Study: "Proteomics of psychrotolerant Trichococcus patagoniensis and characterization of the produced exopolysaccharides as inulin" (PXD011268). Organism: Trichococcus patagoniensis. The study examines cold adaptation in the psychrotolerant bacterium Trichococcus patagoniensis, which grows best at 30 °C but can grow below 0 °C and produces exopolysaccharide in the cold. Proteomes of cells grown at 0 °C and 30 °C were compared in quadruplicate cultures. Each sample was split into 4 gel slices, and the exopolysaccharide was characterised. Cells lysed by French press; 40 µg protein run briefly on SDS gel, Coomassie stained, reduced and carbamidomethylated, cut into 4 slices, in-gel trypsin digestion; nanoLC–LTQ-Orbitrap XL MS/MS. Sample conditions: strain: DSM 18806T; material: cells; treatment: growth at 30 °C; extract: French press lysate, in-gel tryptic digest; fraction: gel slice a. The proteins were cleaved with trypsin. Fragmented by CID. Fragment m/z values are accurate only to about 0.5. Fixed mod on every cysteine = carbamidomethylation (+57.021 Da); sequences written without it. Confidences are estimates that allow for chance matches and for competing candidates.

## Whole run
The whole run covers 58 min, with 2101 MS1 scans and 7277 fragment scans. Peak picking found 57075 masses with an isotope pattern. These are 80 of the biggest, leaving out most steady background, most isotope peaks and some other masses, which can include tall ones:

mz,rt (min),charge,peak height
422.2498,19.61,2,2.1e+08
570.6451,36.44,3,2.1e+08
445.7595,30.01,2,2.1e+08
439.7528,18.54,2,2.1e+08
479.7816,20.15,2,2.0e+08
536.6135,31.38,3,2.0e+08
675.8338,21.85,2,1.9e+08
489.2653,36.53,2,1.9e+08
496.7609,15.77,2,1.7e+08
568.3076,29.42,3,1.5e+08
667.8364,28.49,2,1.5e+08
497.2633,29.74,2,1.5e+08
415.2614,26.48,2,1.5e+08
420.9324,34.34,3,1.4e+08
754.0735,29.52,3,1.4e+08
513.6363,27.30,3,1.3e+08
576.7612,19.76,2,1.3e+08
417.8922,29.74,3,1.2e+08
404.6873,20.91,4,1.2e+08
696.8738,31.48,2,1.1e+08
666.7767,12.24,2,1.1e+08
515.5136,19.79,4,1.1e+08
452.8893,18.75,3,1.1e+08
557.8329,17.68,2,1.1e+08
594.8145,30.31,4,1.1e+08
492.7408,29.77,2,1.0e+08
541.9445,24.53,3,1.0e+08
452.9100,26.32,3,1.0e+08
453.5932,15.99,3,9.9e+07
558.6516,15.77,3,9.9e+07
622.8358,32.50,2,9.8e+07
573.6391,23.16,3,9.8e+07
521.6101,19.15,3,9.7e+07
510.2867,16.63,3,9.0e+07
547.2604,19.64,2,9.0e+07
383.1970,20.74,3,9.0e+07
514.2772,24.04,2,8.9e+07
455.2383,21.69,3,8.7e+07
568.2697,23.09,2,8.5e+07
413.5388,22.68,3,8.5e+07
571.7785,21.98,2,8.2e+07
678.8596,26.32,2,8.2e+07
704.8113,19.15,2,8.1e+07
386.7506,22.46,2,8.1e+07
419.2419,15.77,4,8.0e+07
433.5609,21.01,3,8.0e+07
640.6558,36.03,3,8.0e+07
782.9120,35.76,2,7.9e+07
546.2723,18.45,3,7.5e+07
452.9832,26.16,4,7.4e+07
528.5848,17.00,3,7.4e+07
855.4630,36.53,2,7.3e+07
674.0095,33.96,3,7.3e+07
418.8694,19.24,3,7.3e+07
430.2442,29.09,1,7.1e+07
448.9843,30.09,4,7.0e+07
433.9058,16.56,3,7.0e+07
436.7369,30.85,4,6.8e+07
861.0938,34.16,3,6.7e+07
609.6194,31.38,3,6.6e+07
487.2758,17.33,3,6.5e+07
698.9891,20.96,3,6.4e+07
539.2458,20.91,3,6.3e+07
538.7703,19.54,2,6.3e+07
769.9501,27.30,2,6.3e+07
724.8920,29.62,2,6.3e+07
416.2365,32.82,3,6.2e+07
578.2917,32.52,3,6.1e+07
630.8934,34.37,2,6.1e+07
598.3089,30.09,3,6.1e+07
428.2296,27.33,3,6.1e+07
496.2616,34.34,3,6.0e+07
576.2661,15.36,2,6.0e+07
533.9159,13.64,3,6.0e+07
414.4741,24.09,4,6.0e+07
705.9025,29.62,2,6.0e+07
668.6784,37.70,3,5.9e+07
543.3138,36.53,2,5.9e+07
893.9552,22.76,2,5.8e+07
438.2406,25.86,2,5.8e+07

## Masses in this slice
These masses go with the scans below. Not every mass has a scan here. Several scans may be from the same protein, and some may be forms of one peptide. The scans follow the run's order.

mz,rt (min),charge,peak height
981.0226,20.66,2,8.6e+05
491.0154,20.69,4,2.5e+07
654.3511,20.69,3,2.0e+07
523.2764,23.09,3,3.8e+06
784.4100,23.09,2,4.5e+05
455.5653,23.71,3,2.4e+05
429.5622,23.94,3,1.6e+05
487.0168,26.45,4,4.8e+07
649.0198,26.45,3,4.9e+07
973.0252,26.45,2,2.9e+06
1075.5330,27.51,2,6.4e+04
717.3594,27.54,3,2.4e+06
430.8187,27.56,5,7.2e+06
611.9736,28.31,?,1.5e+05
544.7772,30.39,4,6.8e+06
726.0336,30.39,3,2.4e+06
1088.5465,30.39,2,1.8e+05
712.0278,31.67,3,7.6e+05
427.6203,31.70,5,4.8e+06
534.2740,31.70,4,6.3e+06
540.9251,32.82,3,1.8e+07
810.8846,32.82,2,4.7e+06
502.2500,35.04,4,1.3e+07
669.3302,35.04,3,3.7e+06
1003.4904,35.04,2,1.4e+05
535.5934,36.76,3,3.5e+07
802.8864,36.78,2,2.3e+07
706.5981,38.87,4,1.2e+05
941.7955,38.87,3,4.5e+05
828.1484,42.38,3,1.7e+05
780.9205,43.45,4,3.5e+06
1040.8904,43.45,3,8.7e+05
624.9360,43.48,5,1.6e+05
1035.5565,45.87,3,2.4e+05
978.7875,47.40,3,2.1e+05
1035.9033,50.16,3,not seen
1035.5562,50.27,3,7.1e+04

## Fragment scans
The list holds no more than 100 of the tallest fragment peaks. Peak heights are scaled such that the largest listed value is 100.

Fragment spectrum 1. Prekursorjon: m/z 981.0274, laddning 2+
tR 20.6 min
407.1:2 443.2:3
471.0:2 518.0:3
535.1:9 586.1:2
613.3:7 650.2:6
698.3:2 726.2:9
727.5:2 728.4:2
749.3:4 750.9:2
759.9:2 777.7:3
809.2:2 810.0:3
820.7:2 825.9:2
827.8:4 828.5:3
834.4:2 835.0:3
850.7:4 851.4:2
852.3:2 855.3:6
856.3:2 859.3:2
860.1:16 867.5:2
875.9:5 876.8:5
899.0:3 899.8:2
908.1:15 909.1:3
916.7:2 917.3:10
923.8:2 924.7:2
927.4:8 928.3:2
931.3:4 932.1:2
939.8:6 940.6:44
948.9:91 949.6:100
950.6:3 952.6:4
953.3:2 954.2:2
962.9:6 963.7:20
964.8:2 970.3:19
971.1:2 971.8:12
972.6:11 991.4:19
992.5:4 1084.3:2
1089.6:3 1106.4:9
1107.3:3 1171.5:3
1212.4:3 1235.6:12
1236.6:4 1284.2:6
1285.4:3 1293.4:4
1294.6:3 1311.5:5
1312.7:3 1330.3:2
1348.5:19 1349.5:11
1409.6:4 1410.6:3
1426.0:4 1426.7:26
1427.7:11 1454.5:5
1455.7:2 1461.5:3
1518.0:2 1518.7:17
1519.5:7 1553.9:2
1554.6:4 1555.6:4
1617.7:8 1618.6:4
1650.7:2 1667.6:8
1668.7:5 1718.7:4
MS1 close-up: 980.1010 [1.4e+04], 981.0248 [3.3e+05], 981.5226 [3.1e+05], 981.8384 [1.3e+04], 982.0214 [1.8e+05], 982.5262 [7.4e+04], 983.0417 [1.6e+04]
Assigned peaks:
- y3, 407.1
- b4, 443.2
- y4-NH3, 518.0
- y4, 535.1
- b6, 613.3
- y5, 650.2
- b7, 726.2
- y6, 749.3
- y13^2+, 759.9
- y14^2+, 809.2
- b8, 855.3
- b8 13C, 856.3
- y15^2+ or y7-NH3, 860.1
- b16^2+, 908.1
- b9-NH3, 953.3
- b9, 970.3
- b9 13C, 971.1
- precursor-H2O^2+, 971.8
- y8, 991.4
- y8 13C, 992.5
- y9, 1106.4
- y9 13C, 1107.3
- b11, 1212.4
- y10, 1235.6
- y10 13C, 1236.6
- b12, 1311.5
- b12 13C, 1312.7
- y11, 1348.5
- y11 13C, 1349.5
- b13-NH3, 1409.6
- b13-NH3 13C, 1410.6
- b13, 1426.7
- b13 13C, 1427.7
- y12, 1461.5
- y13, 1518.7
- y13 13C, 1519.5
- b14, 1554.6
- b14 13C, 1555.6
- y14, 1617.7
- y14 13C, 1618.6
- b15, 1667.6
- b15 13C, 1668.7
- y15, 1718.7
Proposed peptides:
1. NKTVGIIEDNKVDQIM(+15.99)K - 99%

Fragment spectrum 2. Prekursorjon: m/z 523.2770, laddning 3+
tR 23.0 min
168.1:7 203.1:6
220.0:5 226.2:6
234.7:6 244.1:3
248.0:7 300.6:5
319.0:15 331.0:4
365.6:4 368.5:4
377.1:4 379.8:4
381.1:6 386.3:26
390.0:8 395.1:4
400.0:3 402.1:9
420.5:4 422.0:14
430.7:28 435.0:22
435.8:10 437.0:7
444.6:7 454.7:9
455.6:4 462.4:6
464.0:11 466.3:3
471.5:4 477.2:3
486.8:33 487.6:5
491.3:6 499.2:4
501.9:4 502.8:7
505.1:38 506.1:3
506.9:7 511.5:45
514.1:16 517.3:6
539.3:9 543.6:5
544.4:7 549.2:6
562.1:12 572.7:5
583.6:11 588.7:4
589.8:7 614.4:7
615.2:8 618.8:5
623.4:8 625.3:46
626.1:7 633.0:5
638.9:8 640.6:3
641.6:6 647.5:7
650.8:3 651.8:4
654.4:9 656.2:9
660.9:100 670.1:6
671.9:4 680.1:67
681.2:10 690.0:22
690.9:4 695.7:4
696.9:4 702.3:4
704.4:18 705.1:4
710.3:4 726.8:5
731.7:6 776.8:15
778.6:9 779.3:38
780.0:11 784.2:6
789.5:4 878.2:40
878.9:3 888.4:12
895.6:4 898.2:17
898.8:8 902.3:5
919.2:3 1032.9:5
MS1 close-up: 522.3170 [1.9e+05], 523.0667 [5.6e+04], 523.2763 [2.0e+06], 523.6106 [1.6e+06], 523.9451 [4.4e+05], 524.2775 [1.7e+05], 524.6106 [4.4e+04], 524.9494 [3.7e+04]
Assigned peaks:
- a2, 220.0
- b2, 248.0
- b3, 319.0
- b8-H2O^2+, 386.3
- b4, 390.0
- y4, 402.1
- y8-H2O^2+, 430.7
- y10^2+, 539.3
- b6, 562.1
- b11^2+, 583.6
- y12^2+, 625.3
- y13^2+, 660.9
- y6, 680.1
- y6 13C, 681.2
- b7, 690.0
- b7 13C, 690.9
- y14^2+, 704.4
- y7, 779.3
- y8, 878.2
- b9, 888.4
Proposed peptides:
1. CSAATAKVVYDAAIK - 99%

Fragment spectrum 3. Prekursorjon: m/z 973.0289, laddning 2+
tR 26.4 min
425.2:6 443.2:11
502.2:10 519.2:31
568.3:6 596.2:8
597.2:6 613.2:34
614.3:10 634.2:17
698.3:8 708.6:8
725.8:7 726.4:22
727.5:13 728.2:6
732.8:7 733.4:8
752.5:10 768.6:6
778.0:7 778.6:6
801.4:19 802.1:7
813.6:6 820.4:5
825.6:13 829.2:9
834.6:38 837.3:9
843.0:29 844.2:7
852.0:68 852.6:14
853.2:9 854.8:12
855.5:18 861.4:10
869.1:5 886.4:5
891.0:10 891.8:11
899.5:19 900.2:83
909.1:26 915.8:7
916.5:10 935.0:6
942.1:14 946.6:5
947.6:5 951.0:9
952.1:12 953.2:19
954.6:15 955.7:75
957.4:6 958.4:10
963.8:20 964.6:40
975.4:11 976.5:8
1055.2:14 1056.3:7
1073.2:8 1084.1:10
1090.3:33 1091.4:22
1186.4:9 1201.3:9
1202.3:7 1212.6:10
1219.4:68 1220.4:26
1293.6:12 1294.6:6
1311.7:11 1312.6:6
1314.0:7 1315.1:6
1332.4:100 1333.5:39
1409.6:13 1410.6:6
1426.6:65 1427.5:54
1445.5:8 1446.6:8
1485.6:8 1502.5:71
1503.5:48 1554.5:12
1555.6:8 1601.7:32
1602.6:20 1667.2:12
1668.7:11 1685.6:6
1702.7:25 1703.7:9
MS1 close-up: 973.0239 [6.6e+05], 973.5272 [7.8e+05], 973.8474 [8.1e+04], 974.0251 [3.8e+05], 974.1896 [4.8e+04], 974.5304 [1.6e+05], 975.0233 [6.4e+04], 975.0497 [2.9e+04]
Compared with scan 1, this peptide measures about 16.00 Da lighter. Recurring here: that scan's b4, b6, b7, b11, b12, b13 and b14. Moved by the same mass: that scan's y4 to 519.2, y5 to 634.2, y8 to 975.4, y9 to 1090.3, y10 to 1219.4.
Assigned peaks:
- b4-H2O, 425.2
- b4, 443.2
- y4, 519.2
- b6-NH3, 596.2
- b6, 613.2
- b6 13C, 614.3
- y5, 634.2
- a7, 698.3
- b7, 726.4
- b7 13C, 727.5
- y14^2+, 801.4
- b8-H2O, 837.3
- y15^2+, 852.0
- y7, 861.4
- y16^2+, 915.8
- y8-H2O, 957.4
- y8-NH3, 958.4
- precursor-H2O^2+, 963.8
- y8, 975.4
- y8 13C, 976.5
- y9-NH3, 1073.2
- y9, 1090.3
- y9 13C, 1091.4
- b11, 1212.6
- y10, 1219.4
- y10 13C, 1220.4
- b12-H2O, 1293.6
- b12, 1311.7
- b12 13C, 1312.6
- y11, 1332.4
- y11 13C, 1333.5
- b13-NH3, 1409.6
- b13-NH3 13C, 1410.6
- b13, 1426.6
- b13 13C, 1427.5
- y12, 1445.5
- y12 13C, 1446.6
- y13-NH3, 1485.6
- y13, 1502.5
- y13 13C, 1503.5
- b14, 1554.5
- b14 13C, 1555.6
- y14, 1601.7
- y14 13C, 1602.6
- y15-NH3, 1685.6
- y15, 1702.7
- y15 13C, 1703.7
Proposed peptides:
1. NKTVGIIEDNKVDQIMK - 99%

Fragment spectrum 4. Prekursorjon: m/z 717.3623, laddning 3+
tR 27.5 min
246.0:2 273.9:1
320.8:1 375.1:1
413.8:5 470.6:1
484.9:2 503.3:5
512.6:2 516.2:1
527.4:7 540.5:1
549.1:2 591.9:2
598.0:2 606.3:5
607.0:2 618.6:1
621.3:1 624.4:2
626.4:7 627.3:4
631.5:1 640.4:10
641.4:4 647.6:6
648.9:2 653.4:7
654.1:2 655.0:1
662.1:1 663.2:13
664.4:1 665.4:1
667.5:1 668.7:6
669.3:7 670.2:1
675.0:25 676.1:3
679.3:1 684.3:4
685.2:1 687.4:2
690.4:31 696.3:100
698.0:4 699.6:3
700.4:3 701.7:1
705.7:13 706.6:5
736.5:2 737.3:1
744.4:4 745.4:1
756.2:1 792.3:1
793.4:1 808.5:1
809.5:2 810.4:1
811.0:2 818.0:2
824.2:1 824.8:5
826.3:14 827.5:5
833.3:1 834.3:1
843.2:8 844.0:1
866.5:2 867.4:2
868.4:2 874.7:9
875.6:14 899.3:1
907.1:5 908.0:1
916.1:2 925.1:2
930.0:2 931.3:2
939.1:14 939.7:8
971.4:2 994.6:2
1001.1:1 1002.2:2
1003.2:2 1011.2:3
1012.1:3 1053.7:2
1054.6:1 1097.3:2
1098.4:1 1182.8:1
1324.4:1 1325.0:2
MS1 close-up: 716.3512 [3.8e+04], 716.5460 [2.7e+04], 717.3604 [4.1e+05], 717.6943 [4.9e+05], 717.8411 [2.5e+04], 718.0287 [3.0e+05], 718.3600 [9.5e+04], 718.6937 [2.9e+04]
Assigned peaks:
- y4, 503.3
- y8^2+, 527.4
- y9^2+, 591.9
- b10^2+, 606.3
- y5, 640.4
- y5 13C, 641.4
- y12^2+, 744.4
- y6 or b6, 826.3
- y14^2+, 874.7
- y15^2+, 939.1
Proposed peptides:
1. CIKNM(+15.99)YAAENIWHSIRK - 99%

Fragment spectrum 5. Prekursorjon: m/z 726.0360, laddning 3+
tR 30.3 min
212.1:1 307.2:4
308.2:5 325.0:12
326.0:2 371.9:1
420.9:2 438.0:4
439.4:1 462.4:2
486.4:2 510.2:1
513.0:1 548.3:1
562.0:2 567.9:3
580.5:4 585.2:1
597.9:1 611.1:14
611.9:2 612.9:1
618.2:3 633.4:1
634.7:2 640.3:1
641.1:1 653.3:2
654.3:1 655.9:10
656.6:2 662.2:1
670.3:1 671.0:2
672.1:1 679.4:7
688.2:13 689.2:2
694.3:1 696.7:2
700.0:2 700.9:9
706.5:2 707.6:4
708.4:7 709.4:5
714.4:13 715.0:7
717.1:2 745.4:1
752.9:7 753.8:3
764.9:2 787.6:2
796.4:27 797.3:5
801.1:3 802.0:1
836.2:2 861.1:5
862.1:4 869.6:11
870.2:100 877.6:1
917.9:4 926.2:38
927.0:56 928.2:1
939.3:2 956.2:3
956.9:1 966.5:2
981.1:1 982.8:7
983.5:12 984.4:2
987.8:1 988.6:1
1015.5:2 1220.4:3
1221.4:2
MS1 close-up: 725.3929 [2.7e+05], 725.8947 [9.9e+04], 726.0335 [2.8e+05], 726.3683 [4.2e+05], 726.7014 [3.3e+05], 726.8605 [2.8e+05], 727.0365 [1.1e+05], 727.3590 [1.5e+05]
Assigned peaks:
- b3-H2O, 307.2
- b3, 325.0
- b4, 438.0
- y12^2+, 611.1
- y18^3+, 655.9
- y13^2+, 679.4
- y19^3+, 688.2
- y14^2+, 752.9
- y15^2+, 796.4
- y8, 836.2
- y16^2+, 870.2
- y17^2+, 926.2
- b8-NH3, 939.3
- b8, 956.2
- y18^2+, 982.8
- y12, 1220.4
- y12 13C, 1221.4
Proposed peptides:
1. NPIIFSFHPSAEKCSAATAK - 99%

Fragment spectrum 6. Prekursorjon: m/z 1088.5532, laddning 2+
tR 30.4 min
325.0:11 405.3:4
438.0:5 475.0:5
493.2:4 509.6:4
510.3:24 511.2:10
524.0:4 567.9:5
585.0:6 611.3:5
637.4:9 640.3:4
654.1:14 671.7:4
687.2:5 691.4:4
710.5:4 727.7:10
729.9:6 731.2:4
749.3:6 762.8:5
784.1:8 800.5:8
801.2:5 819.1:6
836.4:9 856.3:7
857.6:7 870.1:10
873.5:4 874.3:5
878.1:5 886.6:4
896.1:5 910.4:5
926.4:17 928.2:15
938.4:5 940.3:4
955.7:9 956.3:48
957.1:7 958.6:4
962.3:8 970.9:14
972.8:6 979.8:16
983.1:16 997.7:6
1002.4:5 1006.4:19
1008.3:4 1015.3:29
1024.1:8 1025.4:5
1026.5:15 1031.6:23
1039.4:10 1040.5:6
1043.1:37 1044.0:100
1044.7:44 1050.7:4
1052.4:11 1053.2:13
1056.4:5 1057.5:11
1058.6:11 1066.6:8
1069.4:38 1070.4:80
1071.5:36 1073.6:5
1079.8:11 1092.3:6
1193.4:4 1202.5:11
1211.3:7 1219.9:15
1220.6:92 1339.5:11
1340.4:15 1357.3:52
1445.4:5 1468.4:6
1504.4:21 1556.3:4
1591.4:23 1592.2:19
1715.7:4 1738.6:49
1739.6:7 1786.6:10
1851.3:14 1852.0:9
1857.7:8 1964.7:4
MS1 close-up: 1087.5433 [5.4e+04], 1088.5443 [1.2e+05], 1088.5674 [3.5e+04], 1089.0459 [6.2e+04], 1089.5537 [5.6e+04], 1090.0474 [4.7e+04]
The same neutral mass as scan 5, in a different charge state and at about the same time. Recurring here: that scan's b3, b4, b8, y8, y12, y16^2+, y17^2+ and y18^2+.
Assigned peaks:
- b3, 325.0
- b4, 438.0
- b5, 585.0
- b6-H2O, 654.1
- b7-H2O, 801.2
- y8, 836.4
- y16^2+, 870.1
- y17^2+, 926.4
- a8, 928.2
- b8-H2O, 938.4
- b8, 956.3
- b8 13C, 957.1
- b18^2+, 979.8
- y18^2+, 983.1
- b19^2+, 1015.3
- a9, 1025.4
- y19^2+, 1031.6
- b9, 1053.2
- b11-H2O, 1193.4
- y12-H2O, 1202.5
- b11, 1211.3
- y12, 1220.6
- y13-H2O, 1339.5
- b12, 1340.4
- y13, 1357.3
- b13, 1468.4
- y14, 1504.4
- y15, 1591.4
- b15, 1715.7
- y16, 1738.6
- y16 13C, 1739.6
- b16, 1786.6
- y17, 1852.0
- b17, 1857.7
- y18, 1964.7
Proposed peptides:
1. NPIIFSFHPSAEKCSAATAK - 99%

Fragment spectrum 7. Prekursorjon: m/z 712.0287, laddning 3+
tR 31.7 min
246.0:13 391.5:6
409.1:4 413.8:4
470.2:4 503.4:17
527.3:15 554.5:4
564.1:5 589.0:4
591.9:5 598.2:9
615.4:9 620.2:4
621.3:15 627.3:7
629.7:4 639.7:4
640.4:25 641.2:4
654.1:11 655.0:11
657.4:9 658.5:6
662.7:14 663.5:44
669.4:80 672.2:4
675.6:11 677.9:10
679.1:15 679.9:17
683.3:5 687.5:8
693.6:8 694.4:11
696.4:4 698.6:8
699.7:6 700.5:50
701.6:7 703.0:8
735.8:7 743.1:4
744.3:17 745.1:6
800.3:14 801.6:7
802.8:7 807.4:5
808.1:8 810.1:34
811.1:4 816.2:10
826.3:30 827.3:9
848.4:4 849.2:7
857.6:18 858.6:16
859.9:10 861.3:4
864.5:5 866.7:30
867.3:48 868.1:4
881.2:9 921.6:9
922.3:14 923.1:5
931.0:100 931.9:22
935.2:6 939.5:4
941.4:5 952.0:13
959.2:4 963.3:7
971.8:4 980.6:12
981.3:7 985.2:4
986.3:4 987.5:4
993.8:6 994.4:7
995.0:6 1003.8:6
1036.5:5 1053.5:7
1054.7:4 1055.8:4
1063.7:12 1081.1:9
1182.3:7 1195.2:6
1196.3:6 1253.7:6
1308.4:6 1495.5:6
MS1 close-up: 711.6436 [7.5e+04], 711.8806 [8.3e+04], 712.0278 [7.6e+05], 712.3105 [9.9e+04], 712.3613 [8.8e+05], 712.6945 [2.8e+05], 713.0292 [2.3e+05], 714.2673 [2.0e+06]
Compared with scan 4, the neutral mass is about 16.00 Da lighter. Recurring here: scan 4's y4, y5, y8^2+, y9^2+ and y12^2+. Moved by the same mass, divided by the ion's charge: that scan's b10^2+ to 598.2, y15^2+ to 931.0.
Assigned peaks:
- a2, 246.0
- y4, 503.4
- y8^2+, 527.3
- y9^2+, 591.9
- b10^2+, 598.2
- y10^2+, 627.3
- y5, 640.4
- y5 13C, 641.2
- b11^2+, 655.0
- y11^2+, 662.7
- y12^2+, 744.3
- y13^2+ or b6, 810.1
- b13^2+, 816.2
- y6, 826.3
- y6 13C, 827.3
- b14^2+, 859.9
- y14^2+, 867.3
- b7, 881.2
- y15^2+, 931.0
- y7, 939.5
- b16^2+, 994.4
- y8, 1053.5
- y8 13C, 1054.7
- b9, 1081.1
- b10, 1195.2
- y10, 1253.7
- b11, 1308.4
Proposed peptides:
1. CIKNMYAAENIWHSIRK - 99%

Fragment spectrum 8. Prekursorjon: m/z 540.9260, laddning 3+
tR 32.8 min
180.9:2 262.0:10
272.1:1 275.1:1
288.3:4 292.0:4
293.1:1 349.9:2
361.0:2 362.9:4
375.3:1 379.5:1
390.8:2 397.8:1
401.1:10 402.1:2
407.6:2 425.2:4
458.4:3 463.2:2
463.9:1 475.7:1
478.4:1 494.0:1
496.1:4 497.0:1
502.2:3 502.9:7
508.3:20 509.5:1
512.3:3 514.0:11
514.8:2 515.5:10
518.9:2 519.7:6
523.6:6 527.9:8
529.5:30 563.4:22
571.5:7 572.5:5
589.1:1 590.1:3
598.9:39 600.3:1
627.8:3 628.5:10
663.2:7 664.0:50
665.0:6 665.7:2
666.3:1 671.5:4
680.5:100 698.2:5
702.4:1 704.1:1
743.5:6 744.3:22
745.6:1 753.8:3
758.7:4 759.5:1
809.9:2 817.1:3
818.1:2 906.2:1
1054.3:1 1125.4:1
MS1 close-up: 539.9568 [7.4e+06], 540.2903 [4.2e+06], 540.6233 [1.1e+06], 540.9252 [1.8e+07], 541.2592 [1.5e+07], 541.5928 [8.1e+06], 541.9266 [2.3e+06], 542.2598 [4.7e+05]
Assigned peaks:
- b2, 262.0
- b3, 425.2
- y7^2+, 463.2
- b4, 496.1
- b4 13C, 497.0
- y4, 512.3
- y8^2+, 527.9
- y9^2+, 563.4
- y10^2+, 598.9
- y11^2+, 680.5
- y5, 698.2
- y12^2+, 753.8
Proposed peptides:
1. NM(+15.99)YAAENIWHSIR - 99%

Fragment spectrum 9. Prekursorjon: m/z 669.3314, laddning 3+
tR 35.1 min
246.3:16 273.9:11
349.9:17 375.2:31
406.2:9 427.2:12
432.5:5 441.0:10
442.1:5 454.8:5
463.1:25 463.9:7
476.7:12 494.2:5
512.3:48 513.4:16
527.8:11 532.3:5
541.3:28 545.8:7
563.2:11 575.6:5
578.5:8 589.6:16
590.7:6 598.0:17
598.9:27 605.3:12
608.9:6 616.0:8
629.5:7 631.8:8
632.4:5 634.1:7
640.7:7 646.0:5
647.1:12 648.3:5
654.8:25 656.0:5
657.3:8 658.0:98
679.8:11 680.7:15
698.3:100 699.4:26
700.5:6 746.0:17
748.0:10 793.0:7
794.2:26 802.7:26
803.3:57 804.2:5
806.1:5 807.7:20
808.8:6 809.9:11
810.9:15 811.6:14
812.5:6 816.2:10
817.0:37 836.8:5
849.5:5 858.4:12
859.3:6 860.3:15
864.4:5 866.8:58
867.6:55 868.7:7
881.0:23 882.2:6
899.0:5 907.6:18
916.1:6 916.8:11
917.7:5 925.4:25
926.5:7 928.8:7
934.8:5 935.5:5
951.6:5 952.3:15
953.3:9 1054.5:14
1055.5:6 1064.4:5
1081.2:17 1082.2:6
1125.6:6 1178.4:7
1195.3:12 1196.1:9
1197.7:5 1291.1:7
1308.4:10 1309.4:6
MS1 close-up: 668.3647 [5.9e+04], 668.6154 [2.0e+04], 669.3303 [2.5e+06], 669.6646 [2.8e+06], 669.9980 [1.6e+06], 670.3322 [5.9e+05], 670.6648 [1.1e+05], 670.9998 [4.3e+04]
Relative to scan 7, the neutral mass is about 128.09 Da lighter. Recurring here: that scan's b11, b11^2+, b13^2+ and b14^2+. Shifted by that mass, divided by the ion's charge: that scan's y4 to 375.2 (y3 here), y5 to 512.3 (y4 here), y6 to 698.3 (y5 here), y8 to 925.4 (y7 here), y9^2+ to 527.8 (y8^2+ here).
Assigned peaks:
- y5^2+, 349.9
- y3, 375.2
- y6^2+ or b6^2+, 406.2
- b8^2+, 476.7
- y4-H2O, 494.2
- y4, 512.3
- y4 13C, 513.4
- y8^2+, 527.8
- b9^2+, 541.3
- y9^2+, 563.2
- y14^3+, 578.5
- y10^2+, 598.9
- b5, 647.1
- b11^2+, 654.8
- y11^2+, 680.7
- y5, 698.3
- y5 13C, 699.4
- y12^2+, 746.0
- b12^2+, 748.0
- y13^2+, 803.3
- b13^2+, 816.2
- b14^2+, 860.3
- b7-NH3, 864.4
- y14^2+, 866.8
- b15^2+, 916.8
- y7, 925.4
- y7 13C, 926.5
- b8, 952.3
- b8 13C, 953.3
- y8, 1054.5
- y8 13C, 1055.5
- b9-NH3, 1064.4
- y9, 1125.6
- b11, 1308.4
- b11 13C, 1309.4
Proposed peptides:
1. CIKNMYAAENIWHSIR - 99%

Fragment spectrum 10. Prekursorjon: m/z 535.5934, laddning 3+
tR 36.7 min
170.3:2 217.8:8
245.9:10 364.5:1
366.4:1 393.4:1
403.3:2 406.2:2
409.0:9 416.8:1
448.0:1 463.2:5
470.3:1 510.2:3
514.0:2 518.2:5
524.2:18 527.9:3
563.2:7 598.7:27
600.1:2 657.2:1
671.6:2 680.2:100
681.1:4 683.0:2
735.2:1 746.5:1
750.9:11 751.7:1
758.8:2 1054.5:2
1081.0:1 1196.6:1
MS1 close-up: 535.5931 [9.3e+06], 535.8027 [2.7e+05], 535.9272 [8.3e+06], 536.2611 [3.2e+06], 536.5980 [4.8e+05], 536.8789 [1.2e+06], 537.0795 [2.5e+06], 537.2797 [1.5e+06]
Relative to scan 8, this peptide measures about 16.00 Da lighter. Recurring here: that scan's y8^2+, y9^2+ and y10^2+. Moved by the same mass: that scan's b2 to 245.9, b3 to 409.0.
Assigned peaks:
- b2, 245.9
- y6^2+, 406.2
- b3, 409.0
- y8^2+, 527.9
- y9^2+, 563.2
- y10^2+, 598.7
- b6 or y11^2+, 680.2
- y8, 1054.5
- y10, 1196.6
Proposed peptides:
1. NMYAAENIWHSIR - 99%

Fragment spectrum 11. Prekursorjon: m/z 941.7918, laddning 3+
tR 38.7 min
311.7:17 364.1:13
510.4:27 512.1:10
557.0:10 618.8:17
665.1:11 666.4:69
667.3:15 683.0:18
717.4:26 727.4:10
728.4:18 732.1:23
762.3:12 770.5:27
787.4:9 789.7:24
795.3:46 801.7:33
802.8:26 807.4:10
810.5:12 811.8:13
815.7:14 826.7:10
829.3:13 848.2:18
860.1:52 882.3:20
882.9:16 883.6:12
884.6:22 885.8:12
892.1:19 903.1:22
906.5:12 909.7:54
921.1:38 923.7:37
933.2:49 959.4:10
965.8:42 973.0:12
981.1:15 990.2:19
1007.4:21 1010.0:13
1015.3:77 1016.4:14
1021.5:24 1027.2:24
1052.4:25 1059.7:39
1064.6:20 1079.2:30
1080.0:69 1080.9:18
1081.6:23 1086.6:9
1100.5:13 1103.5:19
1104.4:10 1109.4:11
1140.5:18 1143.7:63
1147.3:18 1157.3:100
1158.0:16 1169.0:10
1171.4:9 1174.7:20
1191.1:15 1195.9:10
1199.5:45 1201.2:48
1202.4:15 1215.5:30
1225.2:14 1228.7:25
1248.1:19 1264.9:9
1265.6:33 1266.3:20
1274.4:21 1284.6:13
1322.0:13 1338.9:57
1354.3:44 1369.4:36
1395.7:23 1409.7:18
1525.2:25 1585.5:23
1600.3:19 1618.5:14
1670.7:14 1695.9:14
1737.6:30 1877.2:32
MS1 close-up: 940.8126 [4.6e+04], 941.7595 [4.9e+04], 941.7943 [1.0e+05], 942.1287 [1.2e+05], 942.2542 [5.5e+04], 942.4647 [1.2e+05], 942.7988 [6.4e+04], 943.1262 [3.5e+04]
Assigned peaks:
- y4, 510.4
- y6, 666.4
- y6 13C, 667.3
- y7, 795.3
- y15^2+, 882.9
- b18^2+, 965.8
- b19^2+, 1015.3
- b11, 1059.7
- b20^2+, 1080.0
- y20^2+, 1103.5
- b22^2+, 1157.3
- b23^2+, 1201.2
- b24-H2O^2+, 1265.6
- b25^2+, 1338.9
Proposed peptides:
1. VVYDAAIKAGAPADCIQWVEGVSM(+15.99)EK - 99%

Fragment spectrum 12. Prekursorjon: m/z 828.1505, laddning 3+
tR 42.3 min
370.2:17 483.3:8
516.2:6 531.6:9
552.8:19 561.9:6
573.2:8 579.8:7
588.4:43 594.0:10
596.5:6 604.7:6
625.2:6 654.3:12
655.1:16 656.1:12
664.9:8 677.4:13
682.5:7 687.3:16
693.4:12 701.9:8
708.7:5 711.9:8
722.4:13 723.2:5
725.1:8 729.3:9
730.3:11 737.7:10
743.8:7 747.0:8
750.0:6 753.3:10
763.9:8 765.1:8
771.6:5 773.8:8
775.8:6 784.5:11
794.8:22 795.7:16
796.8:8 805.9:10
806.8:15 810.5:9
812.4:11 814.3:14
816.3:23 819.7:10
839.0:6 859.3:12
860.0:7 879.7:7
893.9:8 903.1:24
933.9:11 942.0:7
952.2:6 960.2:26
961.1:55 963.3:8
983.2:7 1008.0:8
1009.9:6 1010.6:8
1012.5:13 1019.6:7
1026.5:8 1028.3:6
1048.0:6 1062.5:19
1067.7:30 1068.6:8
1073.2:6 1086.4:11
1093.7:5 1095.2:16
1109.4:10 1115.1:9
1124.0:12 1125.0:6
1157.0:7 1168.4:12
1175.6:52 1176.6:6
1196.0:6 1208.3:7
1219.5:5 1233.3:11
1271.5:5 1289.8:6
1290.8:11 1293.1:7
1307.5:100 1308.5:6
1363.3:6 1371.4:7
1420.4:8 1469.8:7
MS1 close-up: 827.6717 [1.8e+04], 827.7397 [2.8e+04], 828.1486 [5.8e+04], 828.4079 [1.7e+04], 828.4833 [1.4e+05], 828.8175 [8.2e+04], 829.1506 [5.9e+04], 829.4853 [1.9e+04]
Assigned peaks:
- b4, 370.2
- b12^2+, 531.6
- b13^2+, 588.4
- y12^2+, 654.3
- b15^2+, 687.3
- y13-H2O^2+, 701.9
- b8, 722.4
- b16^2+, 737.7
- b17^2+, 794.8
- b19^2+, 893.9
- b12, 1062.5
- b23^2+, 1095.2
- y10, 1109.4
- b24^2+ or y24-H2O^2+, 1168.4
- b13, 1175.6
- b13 13C, 1176.6
- y12, 1307.5
- y12 13C, 1308.5
Proposed peptides:
1. KVAAPVGVVAGIIPTTNPTSTTIFK - 90%

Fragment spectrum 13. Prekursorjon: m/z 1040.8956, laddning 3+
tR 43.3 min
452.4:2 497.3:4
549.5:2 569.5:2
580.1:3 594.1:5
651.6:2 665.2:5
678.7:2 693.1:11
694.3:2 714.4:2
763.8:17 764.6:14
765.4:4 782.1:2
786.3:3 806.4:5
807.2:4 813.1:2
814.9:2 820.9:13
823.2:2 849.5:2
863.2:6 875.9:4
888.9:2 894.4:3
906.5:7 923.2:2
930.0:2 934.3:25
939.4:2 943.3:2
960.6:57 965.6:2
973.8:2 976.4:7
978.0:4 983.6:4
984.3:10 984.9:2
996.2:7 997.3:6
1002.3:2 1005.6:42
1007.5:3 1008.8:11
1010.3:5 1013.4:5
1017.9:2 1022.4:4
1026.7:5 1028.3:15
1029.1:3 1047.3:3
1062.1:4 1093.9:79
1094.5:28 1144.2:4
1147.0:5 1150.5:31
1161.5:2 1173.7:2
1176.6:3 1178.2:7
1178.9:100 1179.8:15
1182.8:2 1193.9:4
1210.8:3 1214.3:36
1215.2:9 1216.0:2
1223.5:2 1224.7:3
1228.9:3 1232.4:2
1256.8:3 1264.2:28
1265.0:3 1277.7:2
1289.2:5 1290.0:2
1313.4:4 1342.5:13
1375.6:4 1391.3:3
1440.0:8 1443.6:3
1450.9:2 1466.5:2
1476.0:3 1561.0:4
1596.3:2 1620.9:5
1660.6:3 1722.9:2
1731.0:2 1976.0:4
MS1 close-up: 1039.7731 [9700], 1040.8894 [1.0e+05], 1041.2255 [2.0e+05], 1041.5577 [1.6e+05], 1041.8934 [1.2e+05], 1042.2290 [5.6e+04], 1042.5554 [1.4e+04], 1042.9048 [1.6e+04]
Assigned peaks:
- b7, 594.1
- b8, 693.1
- b8 13C, 694.3
- b18-H2O^2+, 820.9
- b11, 934.3
- y27^3+, 960.6
- y28^3+, 984.3
- y18-H2O^2+, 1028.3
- b12, 1047.3
- y19^2+, 1093.9
- y20^2+, 1150.5
- y21^2+, 1178.9
- y22^2+, 1214.3
- y23^2+, 1264.2
- b26^2+, 1277.7
- y25^2+, 1342.5
- y11, 1375.6
- y27^2+, 1440.0
- y14, 1660.6
Proposed peptides:
1. VAAPVGVVAGIIPTTNPTSTTIFKAM(+15.99)ICM(+15.99)K - 98%

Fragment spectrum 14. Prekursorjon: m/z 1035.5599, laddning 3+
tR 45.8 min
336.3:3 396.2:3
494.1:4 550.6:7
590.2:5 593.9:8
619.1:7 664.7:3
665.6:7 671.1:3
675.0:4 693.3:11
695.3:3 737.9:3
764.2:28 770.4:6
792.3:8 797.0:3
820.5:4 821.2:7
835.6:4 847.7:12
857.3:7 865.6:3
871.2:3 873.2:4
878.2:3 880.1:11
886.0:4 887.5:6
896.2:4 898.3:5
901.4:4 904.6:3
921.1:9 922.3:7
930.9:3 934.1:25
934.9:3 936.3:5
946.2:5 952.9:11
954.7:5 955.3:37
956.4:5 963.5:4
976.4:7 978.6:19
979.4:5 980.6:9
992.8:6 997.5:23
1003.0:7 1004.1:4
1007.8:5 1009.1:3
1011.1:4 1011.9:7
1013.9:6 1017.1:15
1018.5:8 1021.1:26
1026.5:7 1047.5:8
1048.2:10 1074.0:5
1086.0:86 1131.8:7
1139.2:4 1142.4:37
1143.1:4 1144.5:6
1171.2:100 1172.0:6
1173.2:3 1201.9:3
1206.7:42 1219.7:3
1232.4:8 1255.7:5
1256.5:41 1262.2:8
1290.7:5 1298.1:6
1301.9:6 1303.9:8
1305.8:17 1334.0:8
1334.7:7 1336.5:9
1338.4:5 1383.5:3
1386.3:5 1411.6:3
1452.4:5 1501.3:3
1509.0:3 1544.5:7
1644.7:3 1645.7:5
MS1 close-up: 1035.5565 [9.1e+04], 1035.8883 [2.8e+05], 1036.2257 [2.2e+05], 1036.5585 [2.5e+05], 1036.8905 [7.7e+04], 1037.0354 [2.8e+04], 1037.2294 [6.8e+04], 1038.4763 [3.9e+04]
Against scan 13, the neutral mass is about 16.01 Da lighter. Shared peaks include scan 13's b8, b11 and b12. Shifted by that mass, divided by the ion's charge: that scan's y14 to 1644.7, y19^2+ to 1086.0, y20^2+ to 1142.4, y21^2+ to 1171.2, y22^2+ to 1206.7.
Assigned peaks:
- b8, 693.3
- b9, 764.2
- y15^2+ or y7-NH3, 880.1
- b11, 934.1
- y27^3+, 955.3
- y28^3+, 978.6
- y17^2+, 980.6
- b12, 1047.5
- y19^2+, 1086.0
- y20^2+, 1142.4
- b13, 1144.5
- y21^2+, 1171.2
- y22^2+, 1206.7
- y23^2+, 1256.5
- y24^2+, 1305.8
- y25^2+ or b27^2+, 1334.0
- y26^2+, 1383.5
- y14, 1644.7
Proposed peptides:
1. VAAPVGVVAGIIPTTNPTSTTIFKAM(+15.99)ICMK - 55%
2. VAAPVGVVAGIIPTTNPTSTTIFKAMICM(+15.99)K - 35%
The fragments leave the site open.

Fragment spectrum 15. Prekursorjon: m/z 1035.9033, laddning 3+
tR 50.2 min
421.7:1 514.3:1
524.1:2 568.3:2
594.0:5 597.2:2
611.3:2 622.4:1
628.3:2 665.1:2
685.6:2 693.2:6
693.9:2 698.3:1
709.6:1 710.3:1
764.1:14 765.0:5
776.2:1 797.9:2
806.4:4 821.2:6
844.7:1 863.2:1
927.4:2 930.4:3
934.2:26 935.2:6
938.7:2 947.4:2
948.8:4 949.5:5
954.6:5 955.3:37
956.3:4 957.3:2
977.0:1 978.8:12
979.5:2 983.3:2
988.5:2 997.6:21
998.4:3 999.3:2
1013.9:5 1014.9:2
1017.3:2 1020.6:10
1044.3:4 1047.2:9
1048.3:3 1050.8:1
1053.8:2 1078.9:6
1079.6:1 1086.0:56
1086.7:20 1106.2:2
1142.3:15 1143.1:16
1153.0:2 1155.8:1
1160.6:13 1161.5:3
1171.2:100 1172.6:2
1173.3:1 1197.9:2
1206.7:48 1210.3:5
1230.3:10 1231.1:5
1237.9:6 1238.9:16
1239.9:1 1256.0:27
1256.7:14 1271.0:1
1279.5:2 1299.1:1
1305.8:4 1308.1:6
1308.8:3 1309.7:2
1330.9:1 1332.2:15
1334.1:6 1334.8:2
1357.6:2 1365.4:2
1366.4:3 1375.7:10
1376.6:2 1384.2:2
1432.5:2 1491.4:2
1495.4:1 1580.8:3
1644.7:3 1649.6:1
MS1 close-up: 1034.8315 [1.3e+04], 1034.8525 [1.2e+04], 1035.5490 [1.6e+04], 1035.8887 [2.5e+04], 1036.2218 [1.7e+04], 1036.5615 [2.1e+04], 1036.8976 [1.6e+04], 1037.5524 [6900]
Assigned peaks:
- b7, 594.0
- b8, 693.2
- b9, 764.1
- b9 13C, 765.0
- b10, 821.2
- y16^2+, 930.4
- b11, 934.2
- b11 13C, 935.2
- y27^3+, 955.3
- y28^3+, 978.8
- y18-H2O^2+ or y18-NH3^2+, 1020.6
- y8, 1044.3
- b12, 1047.2
- b12 13C, 1048.3
- y19^2+, 1086.0
- y20^2+, 1142.3
- y21^2+, 1171.2
- y22^2+, 1206.7
- y23^2+, 1256.0
- y14, 1644.7
Proposed peptides:
1. VAAPVGVVAGIIPTTNPTSTTIFKAM(+15.99)ICMK selected as M+1 - 50%
2. VAAPVGVVAGIIPTTNPTSTTIFKAMICM(+15.99)K selected as M+1 - 40%
The fragments leave the site open.

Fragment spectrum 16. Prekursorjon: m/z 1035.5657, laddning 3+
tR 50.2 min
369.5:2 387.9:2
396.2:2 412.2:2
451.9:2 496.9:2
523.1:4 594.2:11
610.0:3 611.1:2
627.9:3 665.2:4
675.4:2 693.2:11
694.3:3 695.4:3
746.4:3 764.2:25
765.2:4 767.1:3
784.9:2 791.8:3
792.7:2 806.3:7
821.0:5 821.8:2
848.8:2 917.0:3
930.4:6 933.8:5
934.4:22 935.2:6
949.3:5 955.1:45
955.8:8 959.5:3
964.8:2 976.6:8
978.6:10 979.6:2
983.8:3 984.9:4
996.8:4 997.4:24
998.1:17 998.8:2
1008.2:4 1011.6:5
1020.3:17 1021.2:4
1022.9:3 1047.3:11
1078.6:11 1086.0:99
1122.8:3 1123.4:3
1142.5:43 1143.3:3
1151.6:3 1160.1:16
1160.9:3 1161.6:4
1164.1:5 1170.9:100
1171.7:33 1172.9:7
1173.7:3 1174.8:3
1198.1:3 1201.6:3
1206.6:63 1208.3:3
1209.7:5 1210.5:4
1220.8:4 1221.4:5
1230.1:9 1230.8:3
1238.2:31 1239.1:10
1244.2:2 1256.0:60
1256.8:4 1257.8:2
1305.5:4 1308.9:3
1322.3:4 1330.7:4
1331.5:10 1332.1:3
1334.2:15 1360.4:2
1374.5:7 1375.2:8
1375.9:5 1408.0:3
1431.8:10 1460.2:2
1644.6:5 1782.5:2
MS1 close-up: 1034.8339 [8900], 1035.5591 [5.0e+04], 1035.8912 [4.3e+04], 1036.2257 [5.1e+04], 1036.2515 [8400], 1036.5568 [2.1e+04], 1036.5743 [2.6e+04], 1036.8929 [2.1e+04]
Compared with scan 13, the neutral mass is about 15.99 Da lighter. Recurring here: that scan's b7, b8, b11 and b12. Shifted by that mass, divided by the ion's charge: that scan's y14 to 1644.6, y19^2+ to 1086.0, y20^2+ to 1142.5, y21^2+ to 1170.9, y22^2+ to 1206.6.
Assigned peaks:
- b7, 594.2
- b8, 693.2
- b8 13C, 694.3
- b9, 764.2
- b9 13C, 765.2
- y16^2+, 930.4
- b11, 934.4
- y27^3+, 955.1
- y28^3+, 978.6
- y18-H2O^2+, 1020.3
- b12, 1047.3
- y19^2+, 1086.0
- y20^2+, 1142.5
- b24-NH3^2+ or b24-H2O^2+, 1160.1
- y21^2+, 1170.9
- y22^2+, 1206.6
- y23^2+, 1256.0
- y24^2+, 1305.5
- y25^2+ or b27^2+, 1334.2
- y27^2+, 1431.8
- y14, 1644.6
Proposed peptides:
1. VAAPVGVVAGIIPTTNPTSTTIFKAM(+15.99)ICMK - 50%
2. VAAPVGVVAGIIPTTNPTSTTIFKAMICM(+15.99)K - 40%
The fragments leave the site open.

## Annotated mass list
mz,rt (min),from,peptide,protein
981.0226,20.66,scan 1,NKTVGIIEDNKVDQIM(+15.99)K,Aldehyde-alcohol dehydrogenase (A0A2T5I843)
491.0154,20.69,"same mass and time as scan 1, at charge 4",NKTVGIIEDNKVDQIM(+15.99)K,Aldehyde-alcohol dehydrogenase (A0A2T5I843)
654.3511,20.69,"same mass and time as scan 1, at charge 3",NKTVGIIEDNKVDQIM(+15.99)K,Aldehyde-alcohol dehydrogenase (A0A2T5I843)
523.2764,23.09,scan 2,CSAATAKVVYDAAIK,Aldehyde-alcohol dehydrogenase (A0A2T5I843)
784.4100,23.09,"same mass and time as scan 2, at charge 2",CSAATAKVVYDAAIK,Aldehyde-alcohol dehydrogenase (A0A2T5I843)
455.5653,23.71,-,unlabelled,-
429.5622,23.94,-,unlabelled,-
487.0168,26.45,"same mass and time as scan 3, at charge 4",NKTVGIIEDNKVDQIMK,Aldehyde-alcohol dehydrogenase (A0A2T5I843)
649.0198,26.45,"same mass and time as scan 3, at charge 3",NKTVGIIEDNKVDQIMK,Aldehyde-alcohol dehydrogenase (A0A2T5I843)
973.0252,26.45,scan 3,NKTVGIIEDNKVDQIMK,Aldehyde-alcohol dehydrogenase (A0A2T5I843)
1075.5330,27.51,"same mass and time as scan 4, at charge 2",CIKNM(+15.99)YAAENIWHSIRK,Aldehyde-alcohol dehydrogenase (A0A2T5I843)
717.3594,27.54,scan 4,CIKNM(+15.99)YAAENIWHSIRK,Aldehyde-alcohol dehydrogenase (A0A2T5I843)
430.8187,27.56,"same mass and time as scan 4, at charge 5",CIKNM(+15.99)YAAENIWHSIRK,Aldehyde-alcohol dehydrogenase (A0A2T5I843)
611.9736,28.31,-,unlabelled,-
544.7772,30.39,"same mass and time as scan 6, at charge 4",NPIIFSFHPSAEKCSAATAK,Aldehyde-alcohol dehydrogenase (A0A2T5I843)
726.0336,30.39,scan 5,NPIIFSFHPSAEKCSAATAK,Aldehyde-alcohol dehydrogenase (A0A2T5I843)
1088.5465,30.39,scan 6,NPIIFSFHPSAEKCSAATAK,Aldehyde-alcohol dehydrogenase (A0A2T5I843)
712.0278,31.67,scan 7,CIKNMYAAENIWHSIRK,Aldehyde-alcohol dehydrogenase (A0A2T5I843)
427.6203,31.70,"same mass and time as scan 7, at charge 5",CIKNMYAAENIWHSIRK,Aldehyde-alcohol dehydrogenase (A0A2T5I843)
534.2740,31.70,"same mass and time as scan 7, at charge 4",CIKNMYAAENIWHSIRK,Aldehyde-alcohol dehydrogenase (A0A2T5I843)
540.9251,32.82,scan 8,NM(+15.99)YAAENIWHSIR,Aldehyde-alcohol dehydrogenase (A0A2T5I843)
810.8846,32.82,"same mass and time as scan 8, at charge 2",NM(+15.99)YAAENIWHSIR,Aldehyde-alcohol dehydrogenase (A0A2T5I843)
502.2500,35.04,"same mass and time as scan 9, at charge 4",CIKNMYAAENIWHSIR,Aldehyde-alcohol dehydrogenase (A0A2T5I843)
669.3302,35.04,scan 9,CIKNMYAAENIWHSIR,Aldehyde-alcohol dehydrogenase (A0A2T5I843)
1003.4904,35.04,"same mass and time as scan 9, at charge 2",CIKNMYAAENIWHSIR,Aldehyde-alcohol dehydrogenase (A0A2T5I843)
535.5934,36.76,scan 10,NMYAAENIWHSIR,Aldehyde-alcohol dehydrogenase (A0A2T5I843)
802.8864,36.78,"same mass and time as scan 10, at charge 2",NMYAAENIWHSIR,Aldehyde-alcohol dehydrogenase (A0A2T5I843)
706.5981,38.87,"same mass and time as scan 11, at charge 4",VVYDAAIKAGAPADCIQWVEGVSM(+15.99)EK,Aldehyde-alcohol dehydrogenase (A0A2T5I843)
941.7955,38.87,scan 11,VVYDAAIKAGAPADCIQWVEGVSM(+15.99)EK,Aldehyde-alcohol dehydrogenase (A0A2T5I843)
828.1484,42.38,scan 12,KVAAPVGVVAGIIPTTNPTSTTIFK,Aldehyde-alcohol dehydrogenase (A0A2T5I843)
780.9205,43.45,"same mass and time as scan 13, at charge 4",VAAPVGVVAGIIPTTNPTSTTIFKAM(+15.99)ICM(+15.99)K,Aldehyde-alcohol dehydrogenase (A0A2T5I843)
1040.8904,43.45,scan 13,VAAPVGVVAGIIPTTNPTSTTIFKAM(+15.99)ICM(+15.99)K,Aldehyde-alcohol dehydrogenase (A0A2T5I843)
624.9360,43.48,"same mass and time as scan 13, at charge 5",VAAPVGVVAGIIPTTNPTSTTIFKAM(+15.99)ICM(+15.99)K,Aldehyde-alcohol dehydrogenase (A0A2T5I843)
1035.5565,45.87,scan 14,VAAPVGVVAGIIPTTNPTSTTIFKAM(+15.99)ICMK (site uncertain),Aldehyde-alcohol dehydrogenase (A0A2T5I843)
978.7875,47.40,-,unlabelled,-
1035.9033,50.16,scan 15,VAAPVGVVAGIIPTTNPTSTTIFKAM(+15.99)ICMK selected as M+1 (site uncertain),Aldehyde-alcohol dehydrogenase (A0A2T5I843)
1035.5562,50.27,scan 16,VAAPVGVVAGIIPTTNPTSTTIFKAM(+15.99)ICMK (site uncertain),Aldehyde-alcohol dehydrogenase (A0A2T5I843)

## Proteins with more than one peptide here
- Scans 1, 2, 3, 4, 5, 6, 7, 8, 9, 10, 11, 12, 13, 14, 15 and 16: 9 peptides of Aldehyde-alcohol dehydrogenase (C8U37_1337, A0A2T5I843). These scans cover residues 78-141 and 144-189 of its 867 residues.